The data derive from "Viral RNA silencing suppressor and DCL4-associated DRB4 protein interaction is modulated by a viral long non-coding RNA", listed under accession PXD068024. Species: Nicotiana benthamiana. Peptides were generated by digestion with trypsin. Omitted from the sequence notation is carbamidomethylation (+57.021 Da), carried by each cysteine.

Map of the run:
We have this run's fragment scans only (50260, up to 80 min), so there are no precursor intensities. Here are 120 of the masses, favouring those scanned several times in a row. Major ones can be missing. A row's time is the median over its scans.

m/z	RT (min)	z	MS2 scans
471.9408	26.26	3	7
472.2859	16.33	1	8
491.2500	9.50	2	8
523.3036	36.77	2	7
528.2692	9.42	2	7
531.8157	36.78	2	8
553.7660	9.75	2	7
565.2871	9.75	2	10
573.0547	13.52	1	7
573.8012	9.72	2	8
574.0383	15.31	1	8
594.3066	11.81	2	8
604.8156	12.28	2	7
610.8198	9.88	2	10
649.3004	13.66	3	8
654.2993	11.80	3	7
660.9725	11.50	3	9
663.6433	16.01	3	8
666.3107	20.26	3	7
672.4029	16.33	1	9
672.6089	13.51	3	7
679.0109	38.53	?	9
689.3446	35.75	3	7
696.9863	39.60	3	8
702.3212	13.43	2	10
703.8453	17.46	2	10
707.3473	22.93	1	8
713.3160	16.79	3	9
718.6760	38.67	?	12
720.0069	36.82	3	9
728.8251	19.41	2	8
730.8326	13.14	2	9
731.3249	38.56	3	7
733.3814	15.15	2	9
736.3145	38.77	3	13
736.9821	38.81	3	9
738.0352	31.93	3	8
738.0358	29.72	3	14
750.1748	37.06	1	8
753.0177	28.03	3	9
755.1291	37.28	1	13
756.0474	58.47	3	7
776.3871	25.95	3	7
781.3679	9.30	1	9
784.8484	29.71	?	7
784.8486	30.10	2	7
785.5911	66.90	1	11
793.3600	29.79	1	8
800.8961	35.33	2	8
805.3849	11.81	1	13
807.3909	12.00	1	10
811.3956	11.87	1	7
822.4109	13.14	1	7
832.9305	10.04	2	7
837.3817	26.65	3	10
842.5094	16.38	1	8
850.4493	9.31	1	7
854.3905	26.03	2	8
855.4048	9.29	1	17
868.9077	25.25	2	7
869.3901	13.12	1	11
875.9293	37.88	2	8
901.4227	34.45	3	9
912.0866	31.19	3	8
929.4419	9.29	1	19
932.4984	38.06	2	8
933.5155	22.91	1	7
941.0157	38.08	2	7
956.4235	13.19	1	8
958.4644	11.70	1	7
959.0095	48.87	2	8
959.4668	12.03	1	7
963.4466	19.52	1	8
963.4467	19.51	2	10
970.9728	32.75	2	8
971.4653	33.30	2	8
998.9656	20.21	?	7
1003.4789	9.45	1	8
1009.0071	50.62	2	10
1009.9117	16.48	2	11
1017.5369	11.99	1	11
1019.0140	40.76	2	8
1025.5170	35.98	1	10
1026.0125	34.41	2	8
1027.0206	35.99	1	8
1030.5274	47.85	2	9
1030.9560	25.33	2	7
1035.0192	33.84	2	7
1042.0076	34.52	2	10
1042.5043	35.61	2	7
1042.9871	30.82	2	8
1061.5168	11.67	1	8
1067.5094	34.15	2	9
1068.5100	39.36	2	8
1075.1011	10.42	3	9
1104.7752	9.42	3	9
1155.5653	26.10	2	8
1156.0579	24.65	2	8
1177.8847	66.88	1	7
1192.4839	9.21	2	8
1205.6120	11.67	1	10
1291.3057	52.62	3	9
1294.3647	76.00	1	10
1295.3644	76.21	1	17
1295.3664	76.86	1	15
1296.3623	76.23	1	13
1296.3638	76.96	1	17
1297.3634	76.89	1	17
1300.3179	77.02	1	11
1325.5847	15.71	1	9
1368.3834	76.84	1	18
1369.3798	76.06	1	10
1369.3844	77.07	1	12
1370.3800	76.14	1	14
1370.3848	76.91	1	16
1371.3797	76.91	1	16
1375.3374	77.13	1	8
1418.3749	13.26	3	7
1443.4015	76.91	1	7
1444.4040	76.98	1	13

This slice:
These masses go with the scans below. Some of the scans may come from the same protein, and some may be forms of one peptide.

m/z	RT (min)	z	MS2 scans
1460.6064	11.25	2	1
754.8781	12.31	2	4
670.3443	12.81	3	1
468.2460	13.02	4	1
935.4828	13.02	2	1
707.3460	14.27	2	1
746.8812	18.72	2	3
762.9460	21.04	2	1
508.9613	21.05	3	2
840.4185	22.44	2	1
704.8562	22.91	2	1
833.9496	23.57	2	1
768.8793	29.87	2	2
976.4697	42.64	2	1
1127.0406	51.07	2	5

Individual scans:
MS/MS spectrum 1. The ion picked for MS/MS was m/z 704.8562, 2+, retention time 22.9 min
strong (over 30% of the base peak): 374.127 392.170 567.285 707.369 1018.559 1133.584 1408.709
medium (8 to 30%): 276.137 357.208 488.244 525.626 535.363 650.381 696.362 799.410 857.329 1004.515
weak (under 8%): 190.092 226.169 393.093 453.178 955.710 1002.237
Explained peaks:
| m/z | ion |
|---|---|
| 535.363 | y4 |
| 650.381 | y5 |
| 1018.559 | y9 |
| 1133.584 | y10 |
| 567.285 | y10^2 |
| 276.137 | b2 |
| 857.329 | b8-17 |
| 1408.709 | p |
First choice: FQDPAEADKLFK (90%)
From: VAMP-like protein YKT61 (LOC104218412, A0A1U7VGJ5, Nicotiana sylvestris)

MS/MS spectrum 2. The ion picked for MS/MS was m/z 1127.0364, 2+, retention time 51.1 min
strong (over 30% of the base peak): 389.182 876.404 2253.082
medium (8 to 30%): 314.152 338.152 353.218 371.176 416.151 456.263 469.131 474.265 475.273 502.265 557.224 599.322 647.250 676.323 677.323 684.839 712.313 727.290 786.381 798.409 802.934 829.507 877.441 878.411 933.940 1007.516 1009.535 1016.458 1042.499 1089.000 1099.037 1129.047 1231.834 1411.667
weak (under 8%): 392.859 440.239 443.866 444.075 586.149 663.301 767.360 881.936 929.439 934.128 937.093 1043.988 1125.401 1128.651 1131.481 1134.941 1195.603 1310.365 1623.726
Explained peaks:
| m/z | ion |
|---|---|
| 676.323 | y5 |
| 1007.516 | y8 |
| 1195.603 | y10 |
| 1411.667 | y12 |
| 876.404 | y16^2 |
| 389.182 | b4 |
| 502.265 | b5 |
| 599.322 | b6 |
| 929.439 | b10 |
| 371.176 | b4-18 |
First choice: GLMSLPADGSESTAFIEDWVK (90%)
From: Carbonic anhydrase, chloroplastic (P27141, Nicotiana tabacum)

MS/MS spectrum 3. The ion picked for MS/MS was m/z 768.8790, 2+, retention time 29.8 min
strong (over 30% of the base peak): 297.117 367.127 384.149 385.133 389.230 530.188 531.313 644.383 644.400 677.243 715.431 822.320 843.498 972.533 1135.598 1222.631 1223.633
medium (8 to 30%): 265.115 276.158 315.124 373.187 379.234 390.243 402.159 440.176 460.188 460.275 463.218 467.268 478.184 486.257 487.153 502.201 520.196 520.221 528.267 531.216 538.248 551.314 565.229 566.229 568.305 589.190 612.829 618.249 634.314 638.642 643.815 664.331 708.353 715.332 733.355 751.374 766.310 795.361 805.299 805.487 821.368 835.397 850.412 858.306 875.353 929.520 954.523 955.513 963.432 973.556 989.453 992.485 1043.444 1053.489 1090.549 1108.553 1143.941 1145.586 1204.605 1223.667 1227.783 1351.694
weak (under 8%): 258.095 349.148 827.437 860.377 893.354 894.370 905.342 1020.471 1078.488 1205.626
Explained peaks:
| m/z | ion |
|---|---|
| 276.158 | y2 |
| 460.275 | y4 |
| 531.313 | y5 |
| 644.400 | y6 |
| 715.431 | y7 |
| 843.498 | y8 |
| 972.533 | y9 |
| 1135.598 | y10 |
| 568.305 | y10^2 |
| 1222.631 | y11 |
| 1351.694 | y12 |
| 733.355 | y13^2 |
| 315.124 | b3 |
| 402.159 | b4 |
| 565.229 | b5 |
| 822.320 | b7 |
| 893.354 | b8 |
| 954.523 | y9-18 |
| 955.513 | y9-17 |
| 1204.605 | y11-18 |
| 1205.626 | y11-17 |
| 297.117 | b3-18 |
| 384.149 | b4-18 |
| 385.133 | b4-17 |
| 677.243 | b6-17 |
| 805.299 | b7-17 |
| 875.353 | b8-18 |
| 1223.633 | y11+i |
First choice: ANESYEQAIAALEK (99%)
From: a variant or close relative of Carbonic anhydrase, chloroplastic (P27141, Nicotiana tabacum)

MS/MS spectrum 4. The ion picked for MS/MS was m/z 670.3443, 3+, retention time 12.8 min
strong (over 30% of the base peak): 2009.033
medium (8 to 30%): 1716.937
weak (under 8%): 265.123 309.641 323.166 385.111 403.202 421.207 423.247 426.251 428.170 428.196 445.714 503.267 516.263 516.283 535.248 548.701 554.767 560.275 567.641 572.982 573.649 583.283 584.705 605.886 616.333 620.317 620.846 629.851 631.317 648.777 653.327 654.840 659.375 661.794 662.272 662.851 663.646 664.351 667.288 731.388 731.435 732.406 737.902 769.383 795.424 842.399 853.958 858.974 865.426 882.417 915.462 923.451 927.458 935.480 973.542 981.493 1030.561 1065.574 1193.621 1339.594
Explained peaks:
| m/z | ion |
|---|---|
| 516.283 | y5 |
| 973.542 | y9 |
| 1030.561 | y10 |
| 1193.621 | y11 |
| 737.902 | y14^2 |
| 1716.937 | y16 |
| 858.974 | y16^2 |
| 572.982 | y16^3 |
| 421.207 | b3 |
| 535.248 | b4 |
| 583.283 | b10^2 |
| 403.202 | b3-18 |
| 631.317 | b11-17^2 |
| 923.451 | b17-17^2 |
| 265.123 | a2 |
| 664.351 | p-18^3 |
| 2009.033 | p |
First choice: YEKNPALYGELSKGQSPK (90%)
From: Carbonic anhydrase, chloroplastic (P27141, Nicotiana tabacum)

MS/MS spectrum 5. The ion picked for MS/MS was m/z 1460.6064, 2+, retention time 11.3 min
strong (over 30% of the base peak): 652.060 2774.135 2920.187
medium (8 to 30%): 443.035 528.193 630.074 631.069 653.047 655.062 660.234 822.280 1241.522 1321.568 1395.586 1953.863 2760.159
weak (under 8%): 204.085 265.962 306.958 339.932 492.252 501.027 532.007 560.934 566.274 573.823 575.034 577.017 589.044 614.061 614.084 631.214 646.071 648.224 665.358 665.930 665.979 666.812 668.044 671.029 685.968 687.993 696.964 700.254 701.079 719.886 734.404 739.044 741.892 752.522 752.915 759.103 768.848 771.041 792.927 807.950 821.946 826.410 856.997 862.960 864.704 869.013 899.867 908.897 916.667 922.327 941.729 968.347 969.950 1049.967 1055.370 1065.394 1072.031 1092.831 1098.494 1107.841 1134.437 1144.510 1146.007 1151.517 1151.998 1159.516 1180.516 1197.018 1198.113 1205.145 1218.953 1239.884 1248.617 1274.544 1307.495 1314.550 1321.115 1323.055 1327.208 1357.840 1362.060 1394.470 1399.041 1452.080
Explained peaks: none
First choice: not identified

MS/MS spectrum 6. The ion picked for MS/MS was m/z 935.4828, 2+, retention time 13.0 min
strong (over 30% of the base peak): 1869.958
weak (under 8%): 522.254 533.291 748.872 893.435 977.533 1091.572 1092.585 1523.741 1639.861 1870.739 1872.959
Explained peaks:
| m/z | ion |
|---|---|
| 533.291 | y5 |
| 977.533 | y9 |
| 1091.572 | y10 |
| 1639.861 | y14 |
| 522.254 | b4 |
| 893.435 | b7 |
| 1523.741 | b13 |
| 1869.958 | p |
First choice: TEKYEKNPALYGELSK (90%)
From: Carbonic anhydrase, chloroplastic (P27141, Nicotiana tabacum)

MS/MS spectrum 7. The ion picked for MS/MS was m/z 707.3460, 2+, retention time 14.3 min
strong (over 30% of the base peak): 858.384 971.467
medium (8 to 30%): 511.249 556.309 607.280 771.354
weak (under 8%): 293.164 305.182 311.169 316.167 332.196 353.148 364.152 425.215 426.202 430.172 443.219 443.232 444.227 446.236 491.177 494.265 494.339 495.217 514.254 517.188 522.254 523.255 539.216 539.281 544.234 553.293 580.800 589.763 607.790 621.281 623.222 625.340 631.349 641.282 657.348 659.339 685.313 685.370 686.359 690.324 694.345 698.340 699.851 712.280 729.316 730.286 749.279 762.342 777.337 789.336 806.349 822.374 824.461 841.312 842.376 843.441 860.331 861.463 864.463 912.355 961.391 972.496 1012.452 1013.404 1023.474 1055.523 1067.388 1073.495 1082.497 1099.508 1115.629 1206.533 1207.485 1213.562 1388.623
Explained peaks:
| m/z | ion |
|---|---|
| 305.182 | y3 |
| 771.354 | y7 |
| 858.384 | y8 |
| 971.467 | y9 |
| 1099.508 | y10 |
| 1213.562 | y11 |
| 607.280 | y11^2 |
| 443.219 | b4 |
| 556.309 | b5 |
| 1082.497 | y10-17 |
| 425.215 | b4-18 |
| 426.202 | b4-17 |
| 539.281 | b5-17 |
| 625.340 | b6-18 |
| 698.340 | p-18^2 |
First choice: SLNQISSYESSAK (99%)
From: RING-type E3 ubiquitin transferase (LOC104234470, A0A1U7X2F8, Nicotiana sylvestris)

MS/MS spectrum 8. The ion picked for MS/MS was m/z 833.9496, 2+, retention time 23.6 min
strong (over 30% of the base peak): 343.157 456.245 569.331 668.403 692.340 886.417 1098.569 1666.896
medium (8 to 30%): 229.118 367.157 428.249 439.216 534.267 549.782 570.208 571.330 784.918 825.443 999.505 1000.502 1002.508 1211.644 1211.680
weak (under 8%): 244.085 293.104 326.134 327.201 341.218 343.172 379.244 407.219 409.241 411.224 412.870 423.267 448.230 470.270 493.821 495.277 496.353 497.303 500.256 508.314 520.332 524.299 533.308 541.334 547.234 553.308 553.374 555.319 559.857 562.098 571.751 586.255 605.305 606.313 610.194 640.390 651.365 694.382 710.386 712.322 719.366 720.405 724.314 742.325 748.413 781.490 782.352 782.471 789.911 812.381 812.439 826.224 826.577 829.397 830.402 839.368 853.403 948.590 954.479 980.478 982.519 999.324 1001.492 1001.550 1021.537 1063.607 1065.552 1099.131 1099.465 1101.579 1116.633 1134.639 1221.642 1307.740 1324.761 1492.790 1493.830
Explained peaks:
| m/z | ion |
|---|---|
| 534.267 | y5 |
| 605.305 | y6 |
| 692.340 | y7 |
| 829.397 | y8 |
| 886.417 | y9 |
| 999.505 | y10 |
| 500.256 | y10^2 |
| 1098.569 | y11 |
| 549.782 | y11^2 |
| 1211.644 | y12 |
| 1324.761 | y13 |
| 229.118 | b2 |
| 343.157 | b3 |
| 456.245 | b4 |
| 569.331 | b5 |
| 668.403 | b6 |
| 781.490 | b7 |
| 812.381 | y8-17 |
| 326.134 | b3-17 |
| 439.216 | b4-17 |
| 651.365 | b6-17 |
| 428.249 | a4 |
| 541.334 | a5 |
| 825.443 | p-17^2 |
| 1666.896 | p |
| 341.218 | int. NII |
| 1000.502 | y10+i |
First choice: VENIIVIGHSACGGIK (90%); alternatively VENILVIGHSACGGIK (10%)
From: a variant or close relative of Carbonic anhydrase, chloroplastic (P27141, Nicotiana tabacum)

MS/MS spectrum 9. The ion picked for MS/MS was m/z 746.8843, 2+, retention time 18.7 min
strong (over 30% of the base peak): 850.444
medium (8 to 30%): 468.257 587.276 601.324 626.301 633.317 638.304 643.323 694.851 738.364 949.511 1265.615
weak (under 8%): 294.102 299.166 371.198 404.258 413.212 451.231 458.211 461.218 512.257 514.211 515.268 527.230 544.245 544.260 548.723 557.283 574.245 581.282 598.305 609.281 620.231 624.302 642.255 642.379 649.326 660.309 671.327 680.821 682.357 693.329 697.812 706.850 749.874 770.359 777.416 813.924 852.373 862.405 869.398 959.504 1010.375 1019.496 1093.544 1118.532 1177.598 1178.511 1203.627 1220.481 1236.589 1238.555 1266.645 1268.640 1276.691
Explained peaks:
| m/z | ion |
|---|---|
| 404.258 | y3 |
| 682.357 | y5 |
| 850.444 | y7 |
| 949.511 | y8 |
| 1265.615 | y11 |
| 633.317 | y11^2 |
| 299.166 | b3 |
| 413.212 | b4 |
| 544.260 | b5 |
| 643.323 | b6 |
| 624.302 | y11-18^2 |
| 527.230 | b5-17 |
| 626.301 | b6-17 |
| 738.364 | p-17^2 |
First choice: NIANMVPAYDKTR (99%)
From: Carbonic anhydrase, chloroplastic (P27141, Nicotiana tabacum)

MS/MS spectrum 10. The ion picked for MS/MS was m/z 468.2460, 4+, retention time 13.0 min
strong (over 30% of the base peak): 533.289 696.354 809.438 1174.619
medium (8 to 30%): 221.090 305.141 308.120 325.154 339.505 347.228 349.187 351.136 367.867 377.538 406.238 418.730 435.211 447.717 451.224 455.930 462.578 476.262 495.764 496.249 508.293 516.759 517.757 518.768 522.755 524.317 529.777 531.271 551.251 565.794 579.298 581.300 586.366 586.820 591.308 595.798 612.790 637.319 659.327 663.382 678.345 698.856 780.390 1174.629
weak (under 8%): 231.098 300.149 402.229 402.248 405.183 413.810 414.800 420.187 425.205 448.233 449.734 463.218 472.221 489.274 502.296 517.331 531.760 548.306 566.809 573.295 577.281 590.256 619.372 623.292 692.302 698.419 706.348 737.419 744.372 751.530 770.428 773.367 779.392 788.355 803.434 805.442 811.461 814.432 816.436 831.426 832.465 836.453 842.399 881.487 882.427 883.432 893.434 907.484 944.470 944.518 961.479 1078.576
Explained peaks:
| m/z | ion |
|---|---|
| 347.228 | y3 |
| 476.262 | y4 |
| 533.289 | y5 |
| 696.354 | y6 |
| 809.438 | y7 |
| 489.274 | y9^2 |
| 231.098 | b2 |
| 779.392 | b6 |
| 893.434 | b7 |
| 531.271 | b9^2 |
| 1174.619 | b10 |
| 678.345 | y6-18 |
| 522.755 | b9-17^2 |
| 579.298 | b10-17^2 |
| 463.218 | int. LYGE |
First choice: TEKYEKNPALYGELSK (99%)
From: Carbonic anhydrase, chloroplastic (P27141, Nicotiana tabacum)

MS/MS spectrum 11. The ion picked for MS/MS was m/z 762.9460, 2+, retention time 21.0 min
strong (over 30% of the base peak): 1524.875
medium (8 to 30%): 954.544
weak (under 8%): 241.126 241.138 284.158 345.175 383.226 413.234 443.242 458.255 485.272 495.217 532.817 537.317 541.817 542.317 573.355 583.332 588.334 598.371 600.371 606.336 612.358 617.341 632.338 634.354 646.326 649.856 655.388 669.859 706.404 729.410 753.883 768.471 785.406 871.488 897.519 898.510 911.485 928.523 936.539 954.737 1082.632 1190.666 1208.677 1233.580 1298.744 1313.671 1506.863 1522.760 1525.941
Explained peaks:
| m/z | ion |
|---|---|
| 598.371 | y6 |
| 655.388 | y7 |
| 768.471 | y8 |
| 897.519 | y9 |
| 954.544 | y10 |
| 1082.632 | y11 |
| 541.817 | y11^2 |
| 606.336 | y12^2 |
| 649.856 | y13^2 |
| 706.404 | y14^2 |
| 443.242 | b4 |
| 1208.677 | b12 |
| 936.539 | y10-18 |
| 532.817 | y11-18^2 |
| 1190.666 | b12-18 |
| 1524.875 | p |
| 345.175 | int. SEK |
First choice: LLSEKGELGPIAAAR (99%)
From: Carbonic anhydrase, chloroplastic (P27141, Nicotiana tabacum)

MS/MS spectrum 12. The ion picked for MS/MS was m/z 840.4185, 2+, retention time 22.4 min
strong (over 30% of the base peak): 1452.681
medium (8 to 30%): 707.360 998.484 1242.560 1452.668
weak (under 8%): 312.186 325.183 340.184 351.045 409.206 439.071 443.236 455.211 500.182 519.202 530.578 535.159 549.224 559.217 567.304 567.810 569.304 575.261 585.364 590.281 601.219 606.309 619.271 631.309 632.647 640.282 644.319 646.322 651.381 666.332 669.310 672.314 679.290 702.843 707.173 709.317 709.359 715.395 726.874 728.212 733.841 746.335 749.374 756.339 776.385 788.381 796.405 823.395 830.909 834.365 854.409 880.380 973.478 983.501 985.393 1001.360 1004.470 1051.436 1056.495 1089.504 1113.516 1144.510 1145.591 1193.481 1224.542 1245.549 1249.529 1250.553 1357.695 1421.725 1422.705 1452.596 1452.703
Explained peaks:
| m/z | ion |
|---|---|
| 606.309 | y6 |
| 707.360 | y7 |
| 998.484 | y9 |
| 1113.516 | y10 |
| 1242.560 | y11 |
| 1452.681 | y13 |
| 325.183 | b3 |
| 567.304 | b5 |
| 973.478 | b8 |
| 409.206 | y8-18^2 |
| 1224.542 | y11-18 |
| 669.310 | y12-18^2 |
| 1056.495 | b9-18 |
| 1144.510 | b10-17 |
| 746.335 | int. PIEDYQ |
First choice: NIPIEDYQTSSDGLK (90%)
From: peptidylprolyl isomerase (LOC104217972, A0A1U7VEZ3, Nicotiana sylvestris)

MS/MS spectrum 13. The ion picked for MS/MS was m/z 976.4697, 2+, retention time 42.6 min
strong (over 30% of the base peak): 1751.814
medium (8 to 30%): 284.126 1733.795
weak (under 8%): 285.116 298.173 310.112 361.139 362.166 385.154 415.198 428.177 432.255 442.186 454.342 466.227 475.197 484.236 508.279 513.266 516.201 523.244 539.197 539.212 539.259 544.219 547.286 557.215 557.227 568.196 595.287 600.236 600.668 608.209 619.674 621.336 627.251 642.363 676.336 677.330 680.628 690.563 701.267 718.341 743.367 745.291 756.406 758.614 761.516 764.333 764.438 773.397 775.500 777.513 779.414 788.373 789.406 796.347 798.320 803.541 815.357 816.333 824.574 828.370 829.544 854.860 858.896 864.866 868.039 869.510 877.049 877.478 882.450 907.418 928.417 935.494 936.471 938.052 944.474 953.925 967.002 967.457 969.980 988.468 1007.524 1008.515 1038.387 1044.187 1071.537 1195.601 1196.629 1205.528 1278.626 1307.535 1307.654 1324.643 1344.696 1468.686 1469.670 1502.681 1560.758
Against scan 2, this peptide measures about 301.13 Da lighter. Shared peaks include that scan's y5, y8 and y10.
Explained peaks:
| m/z | ion |
|---|---|
| 432.255 | y3 |
| 547.286 | y4 |
| 676.336 | y5 |
| 789.406 | y6 |
| 936.471 | y7 |
| 1007.524 | y8 |
| 1195.601 | y10 |
| 1324.643 | y11 |
| 1468.686 | y13 |
| 1751.814 | y16 |
| 298.173 | b3 |
| 484.236 | b5 |
| 1733.795 | y16-18 |
| 466.227 | b5-18 |
| 523.244 | b6-18 |
| 1502.681 | b15-18 |
| 967.457 | p-18^2 |
| 428.177 | int. PADGS |
| 557.215 | int. PADGSE |
First choice: SLPADGSESTAFIEDWVK (99%)
From: Carbonic anhydrase, chloroplastic (P27141, Nicotiana tabacum)

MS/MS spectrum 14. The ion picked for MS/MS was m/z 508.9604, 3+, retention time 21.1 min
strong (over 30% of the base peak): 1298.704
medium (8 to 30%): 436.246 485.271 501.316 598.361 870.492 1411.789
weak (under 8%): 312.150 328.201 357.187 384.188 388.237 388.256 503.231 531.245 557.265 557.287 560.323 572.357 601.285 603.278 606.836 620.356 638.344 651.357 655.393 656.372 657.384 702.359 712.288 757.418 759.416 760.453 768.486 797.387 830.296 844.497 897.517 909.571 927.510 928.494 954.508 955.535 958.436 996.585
Same neutral mass as scan 11, at another charge and at about the same time. Recurring here: scan 11's y6, y7, y8 and y9.
Explained peaks:
| m/z | ion |
|---|---|
| 388.237 | y4 |
| 501.316 | y5 |
| 598.361 | y6 |
| 655.393 | y7 |
| 328.201 | y7^2 |
| 768.486 | y8 |
| 897.517 | y9 |
| 1298.704 | y13 |
| 1411.789 | y14 |
| 757.418 | b7 |
| 870.492 | b8 |
| 927.510 | b9 |
| 560.323 | b11-18^2 |
First choice: LLSEKGELGPIAAAR (99%)
From: Carbonic anhydrase, chloroplastic (P27141, Nicotiana tabacum)

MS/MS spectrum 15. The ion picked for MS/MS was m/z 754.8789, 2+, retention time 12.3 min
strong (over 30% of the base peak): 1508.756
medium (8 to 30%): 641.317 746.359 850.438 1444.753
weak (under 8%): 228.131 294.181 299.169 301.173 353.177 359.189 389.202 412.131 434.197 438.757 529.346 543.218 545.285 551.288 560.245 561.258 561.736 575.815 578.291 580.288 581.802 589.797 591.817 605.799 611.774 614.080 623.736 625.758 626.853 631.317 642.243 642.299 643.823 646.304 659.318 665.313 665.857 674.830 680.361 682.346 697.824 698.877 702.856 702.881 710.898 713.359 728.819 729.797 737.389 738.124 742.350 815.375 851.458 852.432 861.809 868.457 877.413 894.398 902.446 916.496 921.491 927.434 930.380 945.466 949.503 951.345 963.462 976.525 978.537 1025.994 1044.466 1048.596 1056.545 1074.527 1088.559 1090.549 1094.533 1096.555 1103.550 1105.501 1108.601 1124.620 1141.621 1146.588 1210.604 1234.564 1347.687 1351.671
Compared with scan 9, this peptide measures about 15.99 Da heavier. The peaks in common include scan 9's b3, y5, y7 and y8. Moved by the same mass, divided by the ion's charge: scan 9's b5 to 560.245, b6 to 659.318, y11^2 to 641.317.
Explained peaks:
| m/z | ion |
|---|---|
| 682.346 | y5 |
| 850.438 | y7 |
| 949.503 | y8 |
| 1096.555 | y9 |
| 1210.604 | y10 |
| 605.799 | y10^2 |
| 641.317 | y11^2 |
| 228.131 | b2 |
| 299.169 | b3 |
| 560.245 | b5 |
| 659.318 | b6 |
| 1105.501 | b10 |
| 665.313 | y5-17 |
| 1146.588 | y10-64 |
| 543.218 | b5-17 |
| 642.299 | b6-17 |
| 631.317 | a6 |
| 746.359 | p-17^2 |
| 1508.756 | p |
First choice: NIANM[+15.9949]VPAYDKTR (99%)
From: Carbonic anhydrase, chloroplastic (P27141, Nicotiana tabacum)

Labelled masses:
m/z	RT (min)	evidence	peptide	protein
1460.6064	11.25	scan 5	not assigned	-
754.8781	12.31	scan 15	NIANM[+15.9949]VPAYDKTR	Carbonic anhydrase, chloroplastic (P27141)
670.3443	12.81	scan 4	YEKNPALYGELSKGQSPK	Carbonic anhydrase, chloroplastic (P27141)
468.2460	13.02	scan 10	TEKYEKNPALYGELSK	Carbonic anhydrase, chloroplastic (P27141)
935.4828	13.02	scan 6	TEKYEKNPALYGELSK	Carbonic anhydrase, chloroplastic (P27141)
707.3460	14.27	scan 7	SLNQISSYESSAK	RING-type E3 ubiquitin transferase (A0A1U7X2F8)
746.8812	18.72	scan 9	NIANMVPAYDKTR	Carbonic anhydrase, chloroplastic (P27141)
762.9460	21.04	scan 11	LLSEKGELGPIAAAR	Carbonic anhydrase, chloroplastic (P27141)
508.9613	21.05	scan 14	LLSEKGELGPIAAAR	Carbonic anhydrase, chloroplastic (P27141)
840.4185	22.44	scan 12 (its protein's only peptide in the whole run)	NIPIEDYQTSSDGLK	peptidylprolyl isomerase (A0A1U7VEZ3) (rests on one peptide)
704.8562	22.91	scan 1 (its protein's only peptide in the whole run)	FQDPAEADKLFK	VAMP-like protein YKT61 (A0A1U7VGJ5) (rests on one peptide)
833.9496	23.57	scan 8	VENIIVIGHSACGGIK	a variant or close relative of Carbonic anhydrase, chloroplastic (P27141)
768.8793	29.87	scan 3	ANESYEQAIAALEK	a variant or close relative of Carbonic anhydrase, chloroplastic (P27141)
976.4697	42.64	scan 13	SLPADGSESTAFIEDWVK	Carbonic anhydrase, chloroplastic (P27141)
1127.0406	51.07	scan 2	GLMSLPADGSESTAFIEDWVK	Carbonic anhydrase, chloroplastic (P27141)

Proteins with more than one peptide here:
- Scans 2, 3, 4, 6, 8, 9, 10, 11, 13, 14 and 15: 8 peptides of Carbonic anhydrase, chloroplastic (P27141, Nicotiana tabacum) or of its close relatives.